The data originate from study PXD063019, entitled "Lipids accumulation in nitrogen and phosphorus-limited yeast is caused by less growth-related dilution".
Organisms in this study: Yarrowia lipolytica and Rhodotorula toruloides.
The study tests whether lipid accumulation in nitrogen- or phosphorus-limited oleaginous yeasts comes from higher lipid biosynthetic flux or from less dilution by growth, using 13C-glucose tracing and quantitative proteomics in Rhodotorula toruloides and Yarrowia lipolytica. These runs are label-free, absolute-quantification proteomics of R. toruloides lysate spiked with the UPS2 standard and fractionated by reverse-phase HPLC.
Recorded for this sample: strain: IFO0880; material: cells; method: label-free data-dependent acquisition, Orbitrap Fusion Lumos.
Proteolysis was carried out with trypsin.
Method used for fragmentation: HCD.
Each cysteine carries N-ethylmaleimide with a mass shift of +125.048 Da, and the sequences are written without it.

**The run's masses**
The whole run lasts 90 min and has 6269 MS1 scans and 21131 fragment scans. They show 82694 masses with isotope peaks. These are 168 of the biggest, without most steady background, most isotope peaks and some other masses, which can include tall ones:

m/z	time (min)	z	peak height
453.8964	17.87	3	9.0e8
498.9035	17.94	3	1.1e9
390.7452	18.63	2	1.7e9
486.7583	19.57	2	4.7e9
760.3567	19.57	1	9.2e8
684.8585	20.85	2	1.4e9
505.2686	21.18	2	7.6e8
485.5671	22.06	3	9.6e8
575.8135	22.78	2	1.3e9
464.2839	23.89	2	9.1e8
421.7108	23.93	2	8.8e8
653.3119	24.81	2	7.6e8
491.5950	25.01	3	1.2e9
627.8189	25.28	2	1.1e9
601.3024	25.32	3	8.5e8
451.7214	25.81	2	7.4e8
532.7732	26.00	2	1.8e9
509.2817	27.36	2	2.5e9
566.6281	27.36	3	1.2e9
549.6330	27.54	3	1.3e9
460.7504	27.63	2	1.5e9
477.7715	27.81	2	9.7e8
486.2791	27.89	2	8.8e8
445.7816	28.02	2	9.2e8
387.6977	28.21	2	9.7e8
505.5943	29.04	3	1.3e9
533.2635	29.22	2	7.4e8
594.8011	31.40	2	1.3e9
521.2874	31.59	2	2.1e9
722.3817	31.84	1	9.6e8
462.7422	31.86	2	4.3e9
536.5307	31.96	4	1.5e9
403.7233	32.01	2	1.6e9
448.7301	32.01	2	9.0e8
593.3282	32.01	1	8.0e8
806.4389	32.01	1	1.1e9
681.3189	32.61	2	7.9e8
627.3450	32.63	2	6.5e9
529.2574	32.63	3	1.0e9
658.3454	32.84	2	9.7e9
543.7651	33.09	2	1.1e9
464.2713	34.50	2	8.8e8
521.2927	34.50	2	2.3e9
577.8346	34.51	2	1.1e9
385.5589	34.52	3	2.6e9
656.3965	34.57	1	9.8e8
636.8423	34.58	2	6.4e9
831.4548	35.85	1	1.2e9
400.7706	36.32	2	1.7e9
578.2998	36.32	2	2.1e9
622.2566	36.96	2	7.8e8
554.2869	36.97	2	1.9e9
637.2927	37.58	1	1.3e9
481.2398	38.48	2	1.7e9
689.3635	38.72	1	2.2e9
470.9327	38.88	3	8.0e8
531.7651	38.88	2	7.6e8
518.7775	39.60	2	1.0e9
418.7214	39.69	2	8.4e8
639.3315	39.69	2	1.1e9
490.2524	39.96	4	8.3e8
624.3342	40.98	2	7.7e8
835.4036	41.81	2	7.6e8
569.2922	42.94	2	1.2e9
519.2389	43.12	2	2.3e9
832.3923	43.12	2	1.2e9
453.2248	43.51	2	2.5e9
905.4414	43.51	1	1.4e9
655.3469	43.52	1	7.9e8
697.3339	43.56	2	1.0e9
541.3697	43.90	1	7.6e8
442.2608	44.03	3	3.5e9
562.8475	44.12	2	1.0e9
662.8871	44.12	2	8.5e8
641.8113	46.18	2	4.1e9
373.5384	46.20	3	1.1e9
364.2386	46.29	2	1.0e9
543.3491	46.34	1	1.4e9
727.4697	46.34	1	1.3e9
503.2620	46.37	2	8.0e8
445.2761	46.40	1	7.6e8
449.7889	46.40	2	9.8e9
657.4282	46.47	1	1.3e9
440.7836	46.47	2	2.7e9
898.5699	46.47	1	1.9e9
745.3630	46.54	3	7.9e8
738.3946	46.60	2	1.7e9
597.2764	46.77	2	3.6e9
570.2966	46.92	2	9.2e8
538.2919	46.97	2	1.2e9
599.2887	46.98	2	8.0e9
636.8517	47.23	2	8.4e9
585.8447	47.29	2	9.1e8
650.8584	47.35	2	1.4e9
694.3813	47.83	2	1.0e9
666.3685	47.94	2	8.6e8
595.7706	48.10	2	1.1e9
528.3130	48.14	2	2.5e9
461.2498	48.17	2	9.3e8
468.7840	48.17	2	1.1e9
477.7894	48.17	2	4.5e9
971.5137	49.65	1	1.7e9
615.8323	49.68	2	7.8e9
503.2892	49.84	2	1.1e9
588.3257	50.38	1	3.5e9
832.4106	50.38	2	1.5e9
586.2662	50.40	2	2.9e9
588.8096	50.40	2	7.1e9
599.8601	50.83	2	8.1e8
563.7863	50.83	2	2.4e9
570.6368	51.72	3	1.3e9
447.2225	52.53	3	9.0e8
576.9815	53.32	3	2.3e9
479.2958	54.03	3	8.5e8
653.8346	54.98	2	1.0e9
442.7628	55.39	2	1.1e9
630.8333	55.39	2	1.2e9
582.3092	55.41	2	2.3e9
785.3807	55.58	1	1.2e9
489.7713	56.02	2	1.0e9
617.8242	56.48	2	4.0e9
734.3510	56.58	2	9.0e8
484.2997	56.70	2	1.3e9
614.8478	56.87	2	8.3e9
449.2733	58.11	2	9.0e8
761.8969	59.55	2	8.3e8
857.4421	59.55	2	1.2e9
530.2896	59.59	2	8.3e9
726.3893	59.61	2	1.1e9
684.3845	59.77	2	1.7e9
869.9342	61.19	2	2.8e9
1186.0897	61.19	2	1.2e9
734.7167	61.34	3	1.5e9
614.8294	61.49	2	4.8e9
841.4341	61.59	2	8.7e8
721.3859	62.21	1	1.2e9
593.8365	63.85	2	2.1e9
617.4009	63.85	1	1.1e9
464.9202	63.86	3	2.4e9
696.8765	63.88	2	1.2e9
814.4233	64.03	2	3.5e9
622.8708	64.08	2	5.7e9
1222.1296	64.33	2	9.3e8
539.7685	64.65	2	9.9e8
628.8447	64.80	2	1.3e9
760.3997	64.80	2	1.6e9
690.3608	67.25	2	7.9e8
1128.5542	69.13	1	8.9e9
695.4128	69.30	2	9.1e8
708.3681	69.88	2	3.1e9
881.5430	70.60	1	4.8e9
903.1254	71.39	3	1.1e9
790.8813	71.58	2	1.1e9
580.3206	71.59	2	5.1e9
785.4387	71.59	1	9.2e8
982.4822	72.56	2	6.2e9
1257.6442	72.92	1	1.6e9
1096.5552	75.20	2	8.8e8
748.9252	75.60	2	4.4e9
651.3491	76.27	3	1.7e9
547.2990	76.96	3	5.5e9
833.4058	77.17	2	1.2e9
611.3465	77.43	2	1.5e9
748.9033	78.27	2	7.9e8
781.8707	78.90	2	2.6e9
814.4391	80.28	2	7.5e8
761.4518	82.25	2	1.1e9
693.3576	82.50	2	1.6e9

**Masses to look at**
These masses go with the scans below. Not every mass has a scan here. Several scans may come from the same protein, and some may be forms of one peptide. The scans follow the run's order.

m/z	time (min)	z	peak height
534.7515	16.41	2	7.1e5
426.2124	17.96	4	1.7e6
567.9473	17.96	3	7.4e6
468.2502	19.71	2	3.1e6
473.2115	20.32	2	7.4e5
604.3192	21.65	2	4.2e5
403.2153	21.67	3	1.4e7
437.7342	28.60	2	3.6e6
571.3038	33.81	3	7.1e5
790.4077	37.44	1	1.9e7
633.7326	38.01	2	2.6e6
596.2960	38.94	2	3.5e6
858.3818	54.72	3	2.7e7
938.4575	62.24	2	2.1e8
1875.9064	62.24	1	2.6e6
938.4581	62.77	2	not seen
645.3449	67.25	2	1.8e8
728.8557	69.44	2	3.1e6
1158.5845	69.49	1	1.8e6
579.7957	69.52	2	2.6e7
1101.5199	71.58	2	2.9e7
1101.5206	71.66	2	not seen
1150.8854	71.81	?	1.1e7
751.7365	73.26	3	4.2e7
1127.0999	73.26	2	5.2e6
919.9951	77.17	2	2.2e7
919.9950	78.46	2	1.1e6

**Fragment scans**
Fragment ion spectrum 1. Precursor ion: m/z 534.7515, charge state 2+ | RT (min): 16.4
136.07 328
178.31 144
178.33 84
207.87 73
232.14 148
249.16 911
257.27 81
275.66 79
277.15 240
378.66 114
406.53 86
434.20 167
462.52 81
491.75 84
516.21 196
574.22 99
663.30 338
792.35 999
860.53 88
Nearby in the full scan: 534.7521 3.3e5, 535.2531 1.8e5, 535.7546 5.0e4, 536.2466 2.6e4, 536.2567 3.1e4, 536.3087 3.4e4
Best hit: YIEQTSDGR (prob. 0.80); something unlisted (prob. 0.20)
Fragment ions: 136.07 (imm Y); 232.14 (y2); 249.16 (a2); 277.15 (b2); 434.20 (y4); 663.30 (y6); 792.35 (y7)

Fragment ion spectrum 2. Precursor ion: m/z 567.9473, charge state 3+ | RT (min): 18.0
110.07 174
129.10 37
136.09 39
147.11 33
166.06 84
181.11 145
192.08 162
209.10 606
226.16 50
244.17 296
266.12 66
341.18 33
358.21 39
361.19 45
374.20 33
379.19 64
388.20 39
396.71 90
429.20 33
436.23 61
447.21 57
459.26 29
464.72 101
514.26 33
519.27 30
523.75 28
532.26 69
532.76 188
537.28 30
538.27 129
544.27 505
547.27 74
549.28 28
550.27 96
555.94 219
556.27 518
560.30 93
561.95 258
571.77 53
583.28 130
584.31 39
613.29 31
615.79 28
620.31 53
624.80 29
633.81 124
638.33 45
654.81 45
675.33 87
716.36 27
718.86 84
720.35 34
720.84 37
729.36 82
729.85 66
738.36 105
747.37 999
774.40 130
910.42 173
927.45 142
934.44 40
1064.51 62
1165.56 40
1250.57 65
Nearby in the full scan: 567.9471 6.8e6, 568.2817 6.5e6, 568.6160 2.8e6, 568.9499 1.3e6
Best hit: AHGGITTHH(ox)VDTTNPK (prob. 0.90)
Fragment ions: 110.07 (imm H); 129.10 (y1-H2O); 147.11 (y1); 181.11 (a2); 209.10 (b2); 226.16 (y2-H2O); 244.17 (y2); 266.12 (b3); 341.18 (y3-NH3); 358.21 (y3); 379.19 (b8-H2O²⁺); 388.20 (b8²⁺); 436.23 (b5); 459.26 (y4); 464.72 (b9²⁺); 514.26 (b10²⁺); 519.27 (b6-H2O); 523.75 (y9-H2O²⁺); 532.76 (y9²⁺); 537.28 (b6); 544.27 (y15³⁺); 560.30 (y5); 561.95 (prec-H2O³⁺); 571.77 (b11²⁺); 583.28 (y10²⁺); 613.29 (b12-H2O²⁺); 620.31 (b7-H2O); 624.80 (y11-H2O²⁺); 633.81 (y11²⁺); 638.33 (b7); 675.33 (y6); 718.86 (y13²⁺); 720.84 (b14-H2O²⁺); 729.85 (b14²⁺); 738.36 (y14-H2O²⁺); 747.37 (y14²⁺); 774.40 (y7); 910.42 (b9-H2O); 927.45 (y8); 1064.51 (y9); 1165.56 (y10)

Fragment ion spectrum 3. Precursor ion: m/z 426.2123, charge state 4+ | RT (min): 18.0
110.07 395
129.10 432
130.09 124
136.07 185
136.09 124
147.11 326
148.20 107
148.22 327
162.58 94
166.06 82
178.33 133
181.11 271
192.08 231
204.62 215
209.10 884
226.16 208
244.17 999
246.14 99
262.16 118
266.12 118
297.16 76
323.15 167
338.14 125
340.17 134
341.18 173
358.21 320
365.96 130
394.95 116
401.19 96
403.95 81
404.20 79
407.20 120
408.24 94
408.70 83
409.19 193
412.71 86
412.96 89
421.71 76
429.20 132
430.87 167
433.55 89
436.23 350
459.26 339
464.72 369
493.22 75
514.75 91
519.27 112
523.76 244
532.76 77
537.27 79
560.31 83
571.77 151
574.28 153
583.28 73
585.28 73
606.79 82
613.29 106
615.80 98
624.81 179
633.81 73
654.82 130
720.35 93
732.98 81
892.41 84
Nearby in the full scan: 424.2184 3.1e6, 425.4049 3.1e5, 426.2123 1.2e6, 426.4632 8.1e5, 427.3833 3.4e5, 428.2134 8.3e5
Best hit: AHGGITTHH(ox)VDTTNPK (prob. 0.40); AHGGITTH(ox)HVDTTNPK (prob. 0.35); something unlisted (prob. 0.25)
Positional isomers that this scan does not fully resolve.
Fragment ions, taking the likeliest candidate: 110.07 (imm H); 129.10 (y1-H2O); 130.09 (y1-NH3); 147.11 (y1); 181.11 (a2); 209.10 (b2); 226.16 (y2-H2O); 244.17 (y2); 266.12 (b3); 323.15 (b4); 341.18 (y3-NH3); 358.21 (y3); 421.71 (prec-H2O⁴⁺); 436.23 (b5); 459.26 (y4); 464.72 (b9²⁺); 519.27 (b6-H2O); 523.76 (y9-H2O²⁺); 532.76 (y9²⁺); 537.27 (b6); 560.31 (y5); 571.77 (b11²⁺); 574.28 (y10-H2O²⁺); 583.28 (y10²⁺); 613.29 (b12-H2O²⁺); 624.81 (y11-H2O²⁺); 633.81 (y11²⁺)

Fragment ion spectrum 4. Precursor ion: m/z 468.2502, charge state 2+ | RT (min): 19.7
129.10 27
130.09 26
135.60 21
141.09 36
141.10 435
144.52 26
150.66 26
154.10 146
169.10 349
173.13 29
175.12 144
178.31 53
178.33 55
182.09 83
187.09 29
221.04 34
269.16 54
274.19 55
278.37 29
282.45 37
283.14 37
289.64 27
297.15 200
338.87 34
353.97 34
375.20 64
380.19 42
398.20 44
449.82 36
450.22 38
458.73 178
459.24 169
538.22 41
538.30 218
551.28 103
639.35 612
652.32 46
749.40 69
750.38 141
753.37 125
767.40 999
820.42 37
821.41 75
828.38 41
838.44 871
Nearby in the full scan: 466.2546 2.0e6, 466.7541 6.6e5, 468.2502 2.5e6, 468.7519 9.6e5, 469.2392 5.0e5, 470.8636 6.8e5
Best hit: PAQTYTVR (prob. 0.99)
Fragment ions: 141.10 (a2); 169.10 (b2); 175.12 (y1); 269.16 (a3); 274.19 (y2); 297.15 (b3); 375.20 (y6-H2O²⁺); 380.19 (b4-H2O); 398.20 (b4); 459.24 (prec-H2O²⁺); 538.30 (y4); 639.35 (y5); 749.40 (y6-H2O); 750.38 (y6-NH3); 767.40 (y6); 821.41 (y7-NH3); 838.44 (y7)

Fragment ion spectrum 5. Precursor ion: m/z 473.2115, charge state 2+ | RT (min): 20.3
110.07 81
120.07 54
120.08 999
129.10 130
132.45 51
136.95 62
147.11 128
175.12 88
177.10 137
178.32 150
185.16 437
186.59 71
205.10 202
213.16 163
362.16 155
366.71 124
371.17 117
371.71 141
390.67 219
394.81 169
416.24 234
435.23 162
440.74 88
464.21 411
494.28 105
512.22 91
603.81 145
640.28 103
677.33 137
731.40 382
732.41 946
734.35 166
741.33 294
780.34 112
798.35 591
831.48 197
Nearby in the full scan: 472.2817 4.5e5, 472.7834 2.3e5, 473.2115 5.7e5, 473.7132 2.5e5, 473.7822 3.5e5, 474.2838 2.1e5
Best hit: FGTQM(ox)SMK (prob. 0.55); FGTQMSM(ox)K (prob. 0.45)
Positional isomers that this scan does not fully resolve.
Fragment ions, taking the likeliest candidate: 120.08 (imm F); 129.10 (y1-H2O); 147.11 (y1); 177.10 (a2); 205.10 (b2); 362.16 (y6-H2O²⁺); 371.17 (y6²⁺); 390.67 (y7-H2O²⁺); 464.21 (prec-H2O²⁺); 512.22 (y4); 640.28 (y5); 677.33 (y6-CH4SO); 734.35 (y7-CH4SO); 741.33 (y6); 780.34 (y7-H2O); 798.35 (y7)

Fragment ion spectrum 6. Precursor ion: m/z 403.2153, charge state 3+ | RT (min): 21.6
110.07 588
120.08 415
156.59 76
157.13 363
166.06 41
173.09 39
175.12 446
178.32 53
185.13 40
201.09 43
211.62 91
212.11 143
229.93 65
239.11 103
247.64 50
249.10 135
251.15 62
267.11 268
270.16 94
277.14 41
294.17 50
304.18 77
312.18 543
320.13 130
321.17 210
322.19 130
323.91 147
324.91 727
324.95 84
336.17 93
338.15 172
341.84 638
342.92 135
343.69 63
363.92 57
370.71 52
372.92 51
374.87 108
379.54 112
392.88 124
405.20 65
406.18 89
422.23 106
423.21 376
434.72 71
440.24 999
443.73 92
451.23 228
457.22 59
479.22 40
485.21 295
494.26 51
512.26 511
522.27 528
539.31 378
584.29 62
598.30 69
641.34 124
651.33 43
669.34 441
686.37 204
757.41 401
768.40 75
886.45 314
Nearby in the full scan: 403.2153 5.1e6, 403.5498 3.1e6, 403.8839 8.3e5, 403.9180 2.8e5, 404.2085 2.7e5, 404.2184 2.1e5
Best hit: ALHEAFVQHR (prob. 0.99)
Fragment ions: 110.07 (imm H); 120.08 (imm F); 156.59 (y2²⁺); 157.13 (a2); 173.09 (internal-EA-CO); 175.12 (y1); 185.13 (b2); 201.09 (internal-EA); 212.11 (y3-NH3²⁺); 239.11 (internal-HE-CO); 249.10 (internal-HE-H2O); 251.15 (internal-LH); 267.11 (internal-HE); 270.16 (y4²⁺); 294.17 (y2-H2O); 304.18 (b3-H2O); 312.18 (y2); 320.13 (internal-HEA-H2O); 322.19 (b3); 338.15 (internal-HEA); 341.84 (y8³⁺); 343.69 (y5²⁺); 379.54 (y9³⁺); 422.23 (y3-H2O); 423.21 (y3-NH3); 434.72 (y7-H2O²⁺); 440.24 (y3); 443.73 (y7²⁺); 451.23 (b4); 485.21 (internal-HEAF); 512.26 (y8²⁺); 522.27 (b5); 539.31 (y4); 641.34 (a6); 651.33 (b6-H2O); 669.34 (b6); 686.37 (y5); 757.41 (y6); 768.40 (b7); 886.45 (y7)

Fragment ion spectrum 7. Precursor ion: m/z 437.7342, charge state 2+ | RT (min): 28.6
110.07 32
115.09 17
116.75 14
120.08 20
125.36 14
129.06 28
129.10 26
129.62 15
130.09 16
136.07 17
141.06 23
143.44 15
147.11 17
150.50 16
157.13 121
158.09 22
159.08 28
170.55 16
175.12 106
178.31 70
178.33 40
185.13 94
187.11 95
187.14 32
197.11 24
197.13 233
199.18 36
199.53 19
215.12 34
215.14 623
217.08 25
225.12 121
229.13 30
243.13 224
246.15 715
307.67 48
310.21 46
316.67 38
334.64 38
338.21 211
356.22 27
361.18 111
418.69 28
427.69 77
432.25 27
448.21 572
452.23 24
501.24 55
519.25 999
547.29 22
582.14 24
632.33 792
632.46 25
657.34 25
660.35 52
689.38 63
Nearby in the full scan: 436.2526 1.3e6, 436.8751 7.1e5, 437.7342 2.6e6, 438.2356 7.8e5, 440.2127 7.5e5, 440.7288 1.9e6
Best hit: ELLASDAR (prob. 0.99)
Fragment ions: 141.06 (internal-AS-H2O); 157.13 (internal-LA-CO); 158.09 (y1-NH3); 159.08 (internal-AS); 175.12 (y1); 185.13 (internal-LA); 215.14 (a2); 225.12 (b2-H2O); 229.13 (y2-NH3); 243.13 (b2); 246.15 (y2); 307.67 (y6-H2O²⁺); 316.67 (y6²⁺); 338.21 (b3-H2O); 356.22 (b3); 361.18 (y3); 448.21 (y4); 501.24 (y5-H2O); 519.25 (y5); 632.33 (y6)

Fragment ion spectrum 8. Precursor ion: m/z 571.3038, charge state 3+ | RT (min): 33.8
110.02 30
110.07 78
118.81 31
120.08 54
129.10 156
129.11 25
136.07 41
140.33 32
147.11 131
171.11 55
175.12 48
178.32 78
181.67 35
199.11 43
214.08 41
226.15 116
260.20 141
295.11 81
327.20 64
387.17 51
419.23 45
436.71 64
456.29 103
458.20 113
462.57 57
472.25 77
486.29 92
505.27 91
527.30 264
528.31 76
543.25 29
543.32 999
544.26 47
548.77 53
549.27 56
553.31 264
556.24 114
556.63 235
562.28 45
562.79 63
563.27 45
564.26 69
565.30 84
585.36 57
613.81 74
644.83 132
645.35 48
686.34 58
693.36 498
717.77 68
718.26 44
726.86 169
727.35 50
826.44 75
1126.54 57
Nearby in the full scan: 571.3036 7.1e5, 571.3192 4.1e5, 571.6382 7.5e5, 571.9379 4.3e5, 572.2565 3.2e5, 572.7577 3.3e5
Best hit: TPKPPPAADHDVPEIK (prob. 0.98)
Fragment ions: 110.07 (imm H); 129.10 (y1-H2O); 147.11 (y1); 171.11 (a2); 199.11 (b2); 260.20 (y2); 327.20 (b3); 419.23 (y7²⁺); 462.57 (y13³⁺); 486.29 (y4); 505.27 (y14³⁺); 549.27 (internal-PPPAAD); 565.30 (prec-H2O³⁺); 585.36 (y5); 613.81 (b12²⁺); 644.83 (y12²⁺); 693.36 (y13²⁺); 726.86 (b14²⁺)

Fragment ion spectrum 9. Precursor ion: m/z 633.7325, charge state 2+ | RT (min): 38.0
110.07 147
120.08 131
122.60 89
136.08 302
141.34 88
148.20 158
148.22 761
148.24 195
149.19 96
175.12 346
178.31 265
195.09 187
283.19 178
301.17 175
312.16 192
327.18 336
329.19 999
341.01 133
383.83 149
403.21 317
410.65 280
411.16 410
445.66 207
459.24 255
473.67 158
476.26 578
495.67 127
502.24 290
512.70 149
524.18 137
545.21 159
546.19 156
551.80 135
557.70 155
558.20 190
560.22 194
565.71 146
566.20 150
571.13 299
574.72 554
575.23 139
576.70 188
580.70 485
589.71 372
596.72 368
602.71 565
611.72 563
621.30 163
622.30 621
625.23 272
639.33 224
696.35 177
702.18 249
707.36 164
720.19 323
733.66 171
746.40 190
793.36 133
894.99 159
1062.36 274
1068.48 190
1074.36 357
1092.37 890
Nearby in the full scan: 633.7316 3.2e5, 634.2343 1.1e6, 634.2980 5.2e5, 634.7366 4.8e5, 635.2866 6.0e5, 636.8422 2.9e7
Best hit: unknown

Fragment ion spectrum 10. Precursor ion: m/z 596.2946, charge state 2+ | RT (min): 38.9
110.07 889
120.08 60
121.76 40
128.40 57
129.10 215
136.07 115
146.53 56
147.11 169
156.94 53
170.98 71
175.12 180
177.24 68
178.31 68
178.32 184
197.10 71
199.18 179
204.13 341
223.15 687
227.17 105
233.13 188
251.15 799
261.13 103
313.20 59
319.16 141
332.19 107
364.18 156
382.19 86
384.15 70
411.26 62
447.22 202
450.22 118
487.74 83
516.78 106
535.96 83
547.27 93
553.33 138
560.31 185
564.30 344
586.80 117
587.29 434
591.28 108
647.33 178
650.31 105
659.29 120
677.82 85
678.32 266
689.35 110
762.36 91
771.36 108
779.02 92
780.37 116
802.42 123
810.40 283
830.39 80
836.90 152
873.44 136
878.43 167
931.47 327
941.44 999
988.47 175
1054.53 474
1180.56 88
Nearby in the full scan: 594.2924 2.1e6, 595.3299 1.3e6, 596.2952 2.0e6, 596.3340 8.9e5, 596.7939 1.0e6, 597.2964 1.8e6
Best hit: HLMYSLGADGK (prob. 0.99)
Fragment ions: 110.07 (imm H); 129.10 (y1-H2O); 136.07 (imm Y); 147.11 (y1); 204.13 (y2); 223.15 (a2); 251.15 (b2); 319.16 (y3); 364.18 (b3-H2O); 382.19 (b3); 447.22 (y5); 560.31 (y6); 587.29 (prec-H2O²⁺); 647.33 (y7); 810.40 (y8); 873.44 (b8); 941.44 (y9); 988.47 (b9); 1054.53 (y10)

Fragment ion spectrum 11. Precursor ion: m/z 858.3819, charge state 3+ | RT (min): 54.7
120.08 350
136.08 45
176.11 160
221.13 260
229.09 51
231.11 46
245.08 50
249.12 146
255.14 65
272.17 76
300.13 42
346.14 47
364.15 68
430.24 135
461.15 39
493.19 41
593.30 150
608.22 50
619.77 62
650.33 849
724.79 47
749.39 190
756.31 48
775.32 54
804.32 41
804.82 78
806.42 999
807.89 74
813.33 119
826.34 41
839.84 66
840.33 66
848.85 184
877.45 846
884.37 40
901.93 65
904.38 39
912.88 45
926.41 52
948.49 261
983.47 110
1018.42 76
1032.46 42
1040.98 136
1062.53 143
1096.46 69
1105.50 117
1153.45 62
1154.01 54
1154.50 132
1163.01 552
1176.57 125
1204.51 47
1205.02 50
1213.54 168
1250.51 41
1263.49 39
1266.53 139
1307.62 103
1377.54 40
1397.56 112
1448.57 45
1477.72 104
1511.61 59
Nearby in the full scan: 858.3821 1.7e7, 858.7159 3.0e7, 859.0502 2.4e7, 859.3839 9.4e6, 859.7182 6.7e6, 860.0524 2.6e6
Best hit: FTDEDYSTHGLMNNAAGVGYGTPR (prob. 0.99)
Fragment ions: 120.08 (imm F); 136.08 (imm Y); 221.13 (a2); 229.09 (internal-NN); 231.11 (b2-H2O); 245.08 (internal-DE); 249.12 (b2); 255.14 (y2-NH3); 272.17 (y2); 300.13 (internal-NNA); 346.14 (b3-H2O); 364.15 (b3); 430.24 (y4); 461.15 (internal-TDED); 493.19 (b4); 593.30 (y5); 608.22 (b5); 650.33 (y6); 749.39 (y7); 756.31 (b13²⁺); 804.32 (b14-H2O²⁺); 804.82 (b14-NH3²⁺); 806.42 (y8); 807.89 (y16²⁺); 813.33 (b14²⁺); 839.84 (b15-H2O²⁺); 840.33 (b15-NH3²⁺); 848.85 (b15²⁺); 877.45 (y9); 884.37 (b16²⁺); 901.93 (y18²⁺); 912.88 (b17²⁺); 948.49 (y10); 983.47 (y19²⁺); 1032.46 (y20-NH3²⁺); 1040.98 (y20²⁺); 1062.53 (y11); 1105.50 (y21²⁺); 1153.45 (b10); 1154.01 (y22-H2O²⁺); 1154.50 (y22-NH3²⁺); 1163.01 (y22²⁺); 1176.57 (y12); 1205.02 (y23-NH3²⁺); 1213.54 (y23²⁺); 1266.53 (b11); 1307.62 (y13); 1397.56 (b12); 1477.72 (y15); 1511.61 (b13)

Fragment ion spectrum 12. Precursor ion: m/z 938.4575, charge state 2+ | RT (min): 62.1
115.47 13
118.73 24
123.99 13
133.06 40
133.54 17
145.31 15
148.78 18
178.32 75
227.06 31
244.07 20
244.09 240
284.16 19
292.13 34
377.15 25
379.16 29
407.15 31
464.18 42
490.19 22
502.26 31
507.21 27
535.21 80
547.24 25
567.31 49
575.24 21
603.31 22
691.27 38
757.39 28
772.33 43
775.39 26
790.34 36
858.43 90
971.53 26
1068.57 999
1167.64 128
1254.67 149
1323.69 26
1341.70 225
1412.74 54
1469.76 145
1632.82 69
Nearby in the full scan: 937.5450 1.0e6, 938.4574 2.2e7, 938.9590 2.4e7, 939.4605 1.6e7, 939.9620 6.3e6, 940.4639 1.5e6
Best hit: DQYGASSVPIYQTATFK (prob. 0.99)
Fragment ions: 227.06 (b2-NH3); 244.09 (b2); 284.16 (internal-SVP); 292.13 (internal-QY); 379.16 (a3); 407.15 (b3); 464.18 (b4); 535.21 (b5); 567.31 (y5); 603.31 (internal-PIYQT); 691.27 (b7-H2O); 790.34 (b8-H2O); 858.43 (y7); 971.53 (y8); 1068.57 (y9); 1167.64 (y10); 1254.67 (y11); 1323.69 (y12-H2O); 1341.70 (y12); 1412.74 (y13); 1469.76 (y14); 1632.82 (y15)

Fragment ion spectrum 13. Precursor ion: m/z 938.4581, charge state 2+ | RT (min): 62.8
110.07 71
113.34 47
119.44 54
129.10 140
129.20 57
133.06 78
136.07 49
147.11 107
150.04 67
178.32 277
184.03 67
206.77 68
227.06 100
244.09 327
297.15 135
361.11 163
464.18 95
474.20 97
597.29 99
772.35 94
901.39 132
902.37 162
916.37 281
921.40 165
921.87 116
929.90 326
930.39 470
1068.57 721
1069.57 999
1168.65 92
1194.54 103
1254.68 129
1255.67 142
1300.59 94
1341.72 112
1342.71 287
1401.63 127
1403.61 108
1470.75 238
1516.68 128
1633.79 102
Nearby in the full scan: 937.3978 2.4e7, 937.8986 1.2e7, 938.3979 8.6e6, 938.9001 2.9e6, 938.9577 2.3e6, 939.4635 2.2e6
Same precursor as scan 12. The peaks in common include scan 12's b2, b4, y9, y11 and y12.
Best hit: DQYGASSVPIYQTATFK (prob. 0.90)
Fragment ions: 129.10 (y1-H2O); 136.07 (imm Y); 147.11 (y1); 227.06 (b2-NH3); 244.09 (b2); 464.18 (b4); 1068.57 (y9); 1254.68 (y11); 1341.72 (y12)

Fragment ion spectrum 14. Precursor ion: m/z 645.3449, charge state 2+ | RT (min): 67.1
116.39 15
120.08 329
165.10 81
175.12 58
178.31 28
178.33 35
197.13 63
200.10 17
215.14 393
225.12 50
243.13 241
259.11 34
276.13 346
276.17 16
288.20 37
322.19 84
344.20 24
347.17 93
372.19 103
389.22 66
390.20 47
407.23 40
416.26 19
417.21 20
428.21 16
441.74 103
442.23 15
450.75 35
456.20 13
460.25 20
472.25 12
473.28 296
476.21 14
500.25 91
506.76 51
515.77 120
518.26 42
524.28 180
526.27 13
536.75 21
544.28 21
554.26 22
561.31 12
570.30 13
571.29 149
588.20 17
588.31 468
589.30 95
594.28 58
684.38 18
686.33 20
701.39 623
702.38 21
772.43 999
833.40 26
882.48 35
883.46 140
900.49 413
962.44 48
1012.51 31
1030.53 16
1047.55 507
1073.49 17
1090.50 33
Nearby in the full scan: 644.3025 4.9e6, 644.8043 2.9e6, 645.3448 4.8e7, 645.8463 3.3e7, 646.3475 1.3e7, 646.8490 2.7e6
Best hit: EIFQALDGQLR (prob. 0.99)
Fragment ions: 120.08 (imm F); 175.12 (y1); 200.10 (internal-QA); 215.14 (a2); 225.12 (b2-H2O); 243.13 (b2); 276.13 (internal-FQ); 288.20 (y2); 347.17 (internal-FQA); 372.19 (b3-H2O); 389.22 (internal-IFQ); 390.20 (b3); 416.26 (y3); 428.21 (internal-QALD); 441.74 (y8-H2O²⁺); 442.23 (y8-NH3²⁺); 450.75 (y8²⁺); 460.25 (internal-IFQA); 473.28 (y4); 500.25 (b4-H2O); 515.77 (y9-NH3²⁺); 518.26 (b4); 524.28 (y9²⁺); 561.31 (a5); 570.30 (y5-H2O); 571.29 (b5-H2O); 588.31 (y5); 589.30 (b5); 684.38 (b6-H2O); 701.39 (y6); 702.38 (b6); 772.43 (y7); 882.48 (y8-H2O); 883.46 (y8-NH3); 900.49 (y8); 1030.53 (y9-NH3); 1047.55 (y9)

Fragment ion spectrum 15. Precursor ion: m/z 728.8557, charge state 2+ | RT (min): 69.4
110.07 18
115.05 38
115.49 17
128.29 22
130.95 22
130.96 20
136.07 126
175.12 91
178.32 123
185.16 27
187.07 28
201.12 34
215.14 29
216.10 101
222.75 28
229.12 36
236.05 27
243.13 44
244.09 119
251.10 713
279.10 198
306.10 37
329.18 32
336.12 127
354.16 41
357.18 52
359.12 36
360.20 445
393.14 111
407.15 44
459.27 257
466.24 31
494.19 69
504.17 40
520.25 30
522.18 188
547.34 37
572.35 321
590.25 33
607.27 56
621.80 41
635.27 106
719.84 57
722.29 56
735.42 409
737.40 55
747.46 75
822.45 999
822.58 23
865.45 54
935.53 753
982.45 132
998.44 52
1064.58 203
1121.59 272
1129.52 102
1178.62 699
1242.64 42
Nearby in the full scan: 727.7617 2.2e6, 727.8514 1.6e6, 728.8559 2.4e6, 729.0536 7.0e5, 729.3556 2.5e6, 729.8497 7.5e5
Best hit: DYGGELSYLVGQR (prob. 0.99)
Fragment ions: 115.05 (internal-GG); 136.07 (imm Y); 175.12 (y1); 187.07 (internal-GE); 201.12 (internal-LS); 215.14 (internal-EL-CO); 243.13 (internal-EL); 244.09 (internal-GGE); 251.10 (a2); 279.10 (b2); 336.12 (b3); 357.18 (internal-GGEL); 360.20 (y3); 393.14 (b4); 407.15 (internal-YGGE); 459.27 (y4); 494.19 (a5); 504.17 (b5-H2O); 522.18 (b5); 572.35 (y5); 607.27 (a6); 635.27 (b6); 719.84 (prec-H2O²⁺); 722.29 (b7); 735.42 (y6); 822.45 (y7); 935.53 (y8); 998.44 (b9); 1064.58 (y9); 1121.59 (y10); 1178.62 (y11)

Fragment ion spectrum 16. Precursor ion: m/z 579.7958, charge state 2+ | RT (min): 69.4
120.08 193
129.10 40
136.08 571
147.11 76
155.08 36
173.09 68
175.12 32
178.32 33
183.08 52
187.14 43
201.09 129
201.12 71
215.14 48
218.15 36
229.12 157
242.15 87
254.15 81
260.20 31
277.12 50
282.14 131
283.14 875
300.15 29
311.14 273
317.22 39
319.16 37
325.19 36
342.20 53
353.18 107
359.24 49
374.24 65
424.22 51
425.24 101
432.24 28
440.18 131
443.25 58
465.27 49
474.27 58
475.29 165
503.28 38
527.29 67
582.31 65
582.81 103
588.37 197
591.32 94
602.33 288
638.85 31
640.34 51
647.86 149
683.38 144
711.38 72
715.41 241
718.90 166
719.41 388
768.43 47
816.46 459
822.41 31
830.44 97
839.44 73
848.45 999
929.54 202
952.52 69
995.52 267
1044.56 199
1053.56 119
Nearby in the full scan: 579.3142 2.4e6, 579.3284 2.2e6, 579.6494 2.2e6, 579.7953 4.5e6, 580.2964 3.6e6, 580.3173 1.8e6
Best hit: YFEMLTNLK (prob. 0.99)
Fragment ions: 120.08 (imm F); 129.10 (y1-H2O); 136.08 (imm Y); 147.11 (y1); 187.14 (internal-LT-CO); 215.14 (internal-LT); 260.20 (y2); 277.12 (internal-FE); 283.14 (a2); 311.14 (b2); 374.24 (y3); 440.18 (b3); 475.29 (y4); 588.37 (y5); 719.41 (y6); 830.44 (y7-H2O); 848.45 (y7); 995.52 (y8)

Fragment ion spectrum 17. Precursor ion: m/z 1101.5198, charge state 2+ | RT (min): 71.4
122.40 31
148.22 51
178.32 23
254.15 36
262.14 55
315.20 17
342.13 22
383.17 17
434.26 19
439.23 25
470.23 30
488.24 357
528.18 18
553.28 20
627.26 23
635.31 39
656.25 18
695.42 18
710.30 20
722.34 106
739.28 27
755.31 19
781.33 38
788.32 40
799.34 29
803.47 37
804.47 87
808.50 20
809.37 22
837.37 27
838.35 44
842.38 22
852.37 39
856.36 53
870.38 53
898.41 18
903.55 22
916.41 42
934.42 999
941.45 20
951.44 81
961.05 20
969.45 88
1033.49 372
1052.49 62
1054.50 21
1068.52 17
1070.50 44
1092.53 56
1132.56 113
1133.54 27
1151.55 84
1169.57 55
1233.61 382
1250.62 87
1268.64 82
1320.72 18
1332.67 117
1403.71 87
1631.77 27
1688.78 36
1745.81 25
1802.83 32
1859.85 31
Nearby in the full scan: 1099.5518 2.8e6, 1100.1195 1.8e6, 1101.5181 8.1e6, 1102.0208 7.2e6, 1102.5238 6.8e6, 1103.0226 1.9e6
Best hit: LTGAGGGGCAVTVVPDSFPEDK (prob. 0.99)
Fragment ions: 254.15 (b3-H2O); 262.14 (y2); 342.13 (internal-PED); 439.23 (b6-H2O); 470.23 (y4-H2O); 488.24 (y4); 553.28 (b8-H2O); 635.31 (y5); 722.34 (y6); 781.33 (b9-H2O); 799.34 (b9); 837.37 (y7); 842.38 (a10); 852.37 (b10-H2O); 870.38 (b10); 916.41 (y8-H2O); 934.42 (y8); 951.44 (b11-H2O); 969.45 (b11); 1033.49 (y9); 1052.49 (b12-H2O); 1070.50 (b12); 1092.53 (prec-H2O²⁺); 1132.56 (y10); 1151.55 (b13-H2O); 1169.57 (b13); 1233.61 (y11); 1250.62 (b14-H2O); 1268.64 (b14); 1332.67 (y12); 1403.71 (y13); 1631.77 (y14); 1688.78 (y15); 1745.81 (y16); 1802.83 (y17); 1859.85 (y18)

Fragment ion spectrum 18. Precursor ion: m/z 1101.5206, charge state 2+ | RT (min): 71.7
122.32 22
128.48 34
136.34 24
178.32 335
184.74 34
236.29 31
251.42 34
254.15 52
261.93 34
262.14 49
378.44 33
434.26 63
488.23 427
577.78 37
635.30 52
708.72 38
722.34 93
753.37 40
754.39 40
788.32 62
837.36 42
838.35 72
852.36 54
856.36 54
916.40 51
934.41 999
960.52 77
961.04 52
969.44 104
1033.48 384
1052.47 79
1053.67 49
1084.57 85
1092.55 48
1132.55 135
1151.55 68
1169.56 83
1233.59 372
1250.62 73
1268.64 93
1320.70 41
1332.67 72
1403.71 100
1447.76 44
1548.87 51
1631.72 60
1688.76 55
Same precursor as scan 17 and at about the same time. The peaks in common include that scan's y7, y8, y9, y10, y11, y12, y13 and y15.
Best hit: LTGAGGGGCAVTVVPDSFPEDK (prob. 0.99)
Fragment ions: 254.15 (b3-H2O); 262.14 (y2); 488.23 (y4); 635.30 (y5); 722.34 (y6); 837.36 (y7); 852.36 (b10-H2O); 916.40 (y8-H2O); 934.41 (y8); 969.44 (b11); 1033.48 (y9); 1052.47 (b12-H2O); 1132.55 (y10); 1151.55 (b13-H2O); 1169.56 (b13); 1233.59 (y11); 1250.62 (b14-H2O); 1268.64 (b14); 1332.67 (y12); 1403.71 (y13); 1688.76 (y15)

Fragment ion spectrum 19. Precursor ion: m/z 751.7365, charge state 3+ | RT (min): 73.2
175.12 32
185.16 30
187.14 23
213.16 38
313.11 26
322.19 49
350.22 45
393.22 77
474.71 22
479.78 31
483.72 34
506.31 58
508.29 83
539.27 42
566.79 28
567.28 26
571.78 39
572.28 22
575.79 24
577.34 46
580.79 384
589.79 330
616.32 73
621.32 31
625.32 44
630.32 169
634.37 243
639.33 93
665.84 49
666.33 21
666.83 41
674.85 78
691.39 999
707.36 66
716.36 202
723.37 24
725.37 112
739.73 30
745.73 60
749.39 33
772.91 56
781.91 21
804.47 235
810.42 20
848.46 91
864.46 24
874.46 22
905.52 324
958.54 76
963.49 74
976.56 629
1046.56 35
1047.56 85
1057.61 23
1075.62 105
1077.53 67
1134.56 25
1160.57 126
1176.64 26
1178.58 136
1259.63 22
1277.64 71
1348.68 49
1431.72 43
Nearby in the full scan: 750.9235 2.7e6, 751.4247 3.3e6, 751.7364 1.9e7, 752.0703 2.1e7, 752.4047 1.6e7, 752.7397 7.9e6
Best hit: VIHGTPSGVDNTVATLGGAIAFR (prob. 0.99)
Fragment ions: 175.12 (y1); 185.16 (a2); 213.16 (b2); 322.19 (y2); 350.22 (b3); 393.22 (y3); 479.78 (y10-H2O²⁺); 506.31 (y4); 508.29 (b5); 539.27 (b11²⁺); 577.34 (y5); 580.79 (b12-H2O²⁺); 589.79 (b12²⁺); 630.32 (b13-H2O²⁺); 634.37 (y6); 639.33 (b13²⁺); 665.84 (b14-H2O²⁺); 666.33 (b14-NH3²⁺); 674.85 (b14²⁺); 691.39 (y7); 716.36 (b15-H2O²⁺); 725.37 (b15²⁺); 745.73 (prec-H2O³⁺); 749.39 (b8); 772.91 (b16-H2O²⁺); 781.91 (b16²⁺); 804.47 (y8); 810.42 (b17²⁺); 848.46 (b9); 864.46 (y18-H2O²⁺); 874.46 (b19²⁺); 905.52 (y9); 958.54 (y10-H2O); 963.49 (b10); 976.56 (y10); 1057.61 (y11-H2O); 1075.62 (y11); 1077.53 (b11); 1160.57 (b12-H2O); 1178.58 (b12); 1259.63 (b13-H2O); 1277.64 (b13); 1348.68 (b14); 1431.72 (b15-H2O)

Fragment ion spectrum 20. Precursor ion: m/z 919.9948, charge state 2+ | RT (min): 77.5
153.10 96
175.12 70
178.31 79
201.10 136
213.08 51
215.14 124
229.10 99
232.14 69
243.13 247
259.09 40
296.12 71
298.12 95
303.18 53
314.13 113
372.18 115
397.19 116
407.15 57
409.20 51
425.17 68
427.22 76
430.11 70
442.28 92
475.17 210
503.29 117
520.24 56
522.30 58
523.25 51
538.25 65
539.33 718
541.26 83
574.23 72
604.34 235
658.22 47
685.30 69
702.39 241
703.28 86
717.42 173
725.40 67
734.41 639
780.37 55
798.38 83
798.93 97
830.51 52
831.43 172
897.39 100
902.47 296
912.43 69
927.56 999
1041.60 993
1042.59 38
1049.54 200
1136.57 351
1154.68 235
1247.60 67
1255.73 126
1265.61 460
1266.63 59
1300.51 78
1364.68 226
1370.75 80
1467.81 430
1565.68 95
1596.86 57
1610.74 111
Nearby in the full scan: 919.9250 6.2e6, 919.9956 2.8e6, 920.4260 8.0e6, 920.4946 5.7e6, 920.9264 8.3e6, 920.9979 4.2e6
Best hit: LEEPDTINPLLTSIQR (prob. 0.99)
Fragment ions: 175.12 (y1); 213.08 (internal-PD); 215.14 (a2); 243.13 (b2); 259.09 (internal-EE); 296.12 (internal-PDT-H2O); 303.18 (y2); 314.13 (internal-PDT); 372.18 (b3); 427.22 (internal-PDTI); 503.29 (y4); 541.26 (internal-PDTIN); 604.34 (y5); 685.30 (b6); 717.42 (y6); 725.40 (y13-H2O²⁺); 734.41 (y13²⁺); 780.37 (b7-H2O); 798.38 (b7); 798.93 (y14²⁺); 830.51 (y7); 912.43 (b8); 927.56 (y8); 1041.60 (y9); 1154.68 (y10); 1255.73 (y11); 1370.75 (y12); 1467.81 (y13); 1596.86 (y14)

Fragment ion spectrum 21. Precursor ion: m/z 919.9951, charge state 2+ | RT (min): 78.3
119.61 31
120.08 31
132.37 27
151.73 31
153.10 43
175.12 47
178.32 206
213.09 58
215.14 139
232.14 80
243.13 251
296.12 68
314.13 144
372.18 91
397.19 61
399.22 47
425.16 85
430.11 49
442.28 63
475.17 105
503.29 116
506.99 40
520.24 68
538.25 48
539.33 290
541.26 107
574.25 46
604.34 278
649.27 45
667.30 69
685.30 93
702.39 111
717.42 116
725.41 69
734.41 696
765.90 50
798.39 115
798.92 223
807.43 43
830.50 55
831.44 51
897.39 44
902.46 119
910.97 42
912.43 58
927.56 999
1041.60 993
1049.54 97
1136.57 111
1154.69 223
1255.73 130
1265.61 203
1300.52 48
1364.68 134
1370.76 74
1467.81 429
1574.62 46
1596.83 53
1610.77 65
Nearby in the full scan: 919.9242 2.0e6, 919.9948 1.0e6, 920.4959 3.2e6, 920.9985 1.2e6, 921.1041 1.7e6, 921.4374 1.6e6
The same precursor as scan 20. Shared peaks include scan 20's y7, y8, y9, y10, y11, y12, y13 and y13²⁺.
Best hit: LEEPDTINPLLTSIQR (prob. 0.99)
Fragment ions: 175.12 (y1); 213.09 (internal-PD); 215.14 (a2); 243.13 (b2); 296.12 (internal-PDT-H2O); 314.13 (internal-PDT); 372.18 (b3); 503.29 (y4); 541.26 (internal-PDTIN); 604.34 (y5); 667.30 (b6-H2O); 685.30 (b6); 717.42 (y6); 725.41 (y13-H2O²⁺); 734.41 (y13²⁺); 798.39 (b7); 830.50 (y7); 912.43 (b8); 927.56 (y8); 1041.60 (y9); 1154.69 (y10); 1255.73 (y11); 1370.76 (y12); 1467.81 (y13)

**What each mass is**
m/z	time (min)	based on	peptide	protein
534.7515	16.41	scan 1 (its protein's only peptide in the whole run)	YIEQTSDGR (uncertain)	BY PROTMAP: gi|472587717|gb|EMS25213.1| protein of centromere protein Cenp-O family [Rhodosporidium toruloides NP11] gi|647398776|emb|CDR43010.1| RHTO0S07e06480g1_1 [Rhodosporidium toruloides] (A0A0K3CH76), if the peptide is right (rests on one peptide)
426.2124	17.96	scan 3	AHGGITTHH(ox)VDTTNPK (only a guess)	Cystathionine beta-lyase (A0A0K3C736), if the peptide is right
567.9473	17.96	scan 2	AHGGITTHH(ox)VDTTNPK	Cystathionine beta-lyase (A0A0K3C736)
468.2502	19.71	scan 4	PAQTYTVR	Cystathionine beta-lyase (A0A0K3C736)
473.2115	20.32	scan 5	FGTQM(ox)SMK (site uncertain)	BY PROTMAP: gi|342320639|gb|EGU12578.1| Hob3p [Rhodotorula glutinis ATCC 204091] (A0A0K3C6I6)
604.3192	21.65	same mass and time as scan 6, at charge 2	ALHEAFVQHR	BY PROTMAP: gi|472585696|gb|EMS23247.1| pH signal transduction protein [Rhodosporidium toruloides NP11] gi|647400617|emb|CDR46256.1| RHTO0S12e02124g1_1 [Rhodosporidium toruloides] (A0A0K3CMB2)
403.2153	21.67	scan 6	ALHEAFVQHR	BY PROTMAP: gi|472585696|gb|EMS23247.1| pH signal transduction protein [Rhodosporidium toruloides NP11] gi|647400617|emb|CDR46256.1| RHTO0S12e02124g1_1 [Rhodosporidium toruloides] (A0A0K3CMB2)
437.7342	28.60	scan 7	ELLASDAR	BY PROTMAP: gi|472585696|gb|EMS23247.1| pH signal transduction protein [Rhodosporidium toruloides NP11] gi|647400617|emb|CDR46256.1| RHTO0S12e02124g1_1 [Rhodosporidium toruloides] (A0A0K3CMB2)
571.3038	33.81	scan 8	TPKPPPAADHDVPEIK	Cystathionine beta-lyase (A0A0K3C736)
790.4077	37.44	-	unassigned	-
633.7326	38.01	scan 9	unassigned	-
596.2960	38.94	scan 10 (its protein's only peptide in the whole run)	HLMYSLGADGK	H/ACA ribonucleoprotein complex subunit NOP10 (A0A0K3CMT5) (rests on one peptide)
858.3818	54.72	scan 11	FTDEDYSTHGLMNNAAGVGYGTPR	BY PROTMAP: gi|647396404|emb|CDR38565.1| RHTO0S03e10880g1_1 [Rhodosporidium toruloides] (A0A0K3CQW5)
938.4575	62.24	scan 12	DQYGASSVPIYQTATFK	Cystathionine beta-lyase (A0A0K3C736)
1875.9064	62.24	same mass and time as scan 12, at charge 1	DQYGASSVPIYQTATFK	Cystathionine beta-lyase (A0A0K3C736)
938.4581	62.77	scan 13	DQYGASSVPIYQTATFK	Cystathionine beta-lyase (A0A0K3C736)
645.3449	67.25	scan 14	EIFQALDGQLR	BY PROTMAP: gi|342320639|gb|EGU12578.1| Hob3p [Rhodotorula glutinis ATCC 204091] (A0A0K3C6I6)
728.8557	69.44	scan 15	DYGGELSYLVGQR	BY PROTMAP: gi|647396404|emb|CDR38565.1| RHTO0S03e10880g1_1 [Rhodosporidium toruloides] (A0A0K3CQW5)
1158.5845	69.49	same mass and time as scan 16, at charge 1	YFEMLTNLK	BY PROTMAP: gi|472585696|gb|EMS23247.1| pH signal transduction protein [Rhodosporidium toruloides NP11] gi|647400617|emb|CDR46256.1| RHTO0S12e02124g1_1 [Rhodosporidium toruloides] (A0A0K3CMB2)
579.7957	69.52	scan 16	YFEMLTNLK	BY PROTMAP: gi|472585696|gb|EMS23247.1| pH signal transduction protein [Rhodosporidium toruloides NP11] gi|647400617|emb|CDR46256.1| RHTO0S12e02124g1_1 [Rhodosporidium toruloides] (A0A0K3CMB2)
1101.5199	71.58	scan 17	LTGAGGGGCAVTVVPDSFPEDK	Cystathionine beta-lyase (A0A0K3C736)
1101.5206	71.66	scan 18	LTGAGGGGCAVTVVPDSFPEDK	Cystathionine beta-lyase (A0A0K3C736)
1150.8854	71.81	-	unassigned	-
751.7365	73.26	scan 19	VIHGTPSGVDNTVATLGGAIAFR	Cystathionine beta-lyase (A0A0K3C736)
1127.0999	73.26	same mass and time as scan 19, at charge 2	VIHGTPSGVDNTVATLGGAIAFR	Cystathionine beta-lyase (A0A0K3C736)
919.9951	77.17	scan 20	LEEPDTINPLLTSIQR	Cystathionine beta-lyase (A0A0K3C736)
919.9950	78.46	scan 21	LEEPDTINPLLTSIQR	Cystathionine beta-lyase (A0A0K3C736)

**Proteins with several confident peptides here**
- Scans 2, 4, 8, 12, 13, 17, 18, 19, 20 and 21: 7 peptides of Cystathionine beta-lyase (FGENESH: predicted gene_1.343, A0A0K3C736). These scans cover residues 50-66, 140-155, 589-596, 657-679, 723-738, 800-821 and 1632-1647 of its 2165 residues. Scan 3 may belong here too.
- Scans 5 and 14: 2 peptides of BY PROTMAP: gi|342320639|gb|EGU12578.1| Hob3p [Rhodotorula glutinis ATCC 204091] (FGENESH: predicted gene_1.128, A0A0K3C6I6). These scans cover residues 13-20 and 174-184 of its 983 residues.
- Scans 6, 7 and 16: 3 peptides of BY PROTMAP: gi|472585696|gb|EMS23247.1| pH signal transduction protein [Rhodosporidium toruloides NP11] gi|647400617|emb|CDR46256.1| RHTO0S12e02124g1_1 [Rhodosporidium toruloides] (FGENESH: predicted gene_14.190, A0A0K3CMB2). These scans cover residues 669-676, 686-695 and 718-726 of its 857 residues.
- Scans 11 and 15: 2 peptides of BY PROTMAP: gi|647396404|emb|CDR38565.1| RHTO0S03e10880g1_1 [Rhodosporidium toruloides] (FGENESH: predicted gene_17.97, A0A0K3CQW5). These scans cover residues 121-144 and 433-445 of its 673 residues.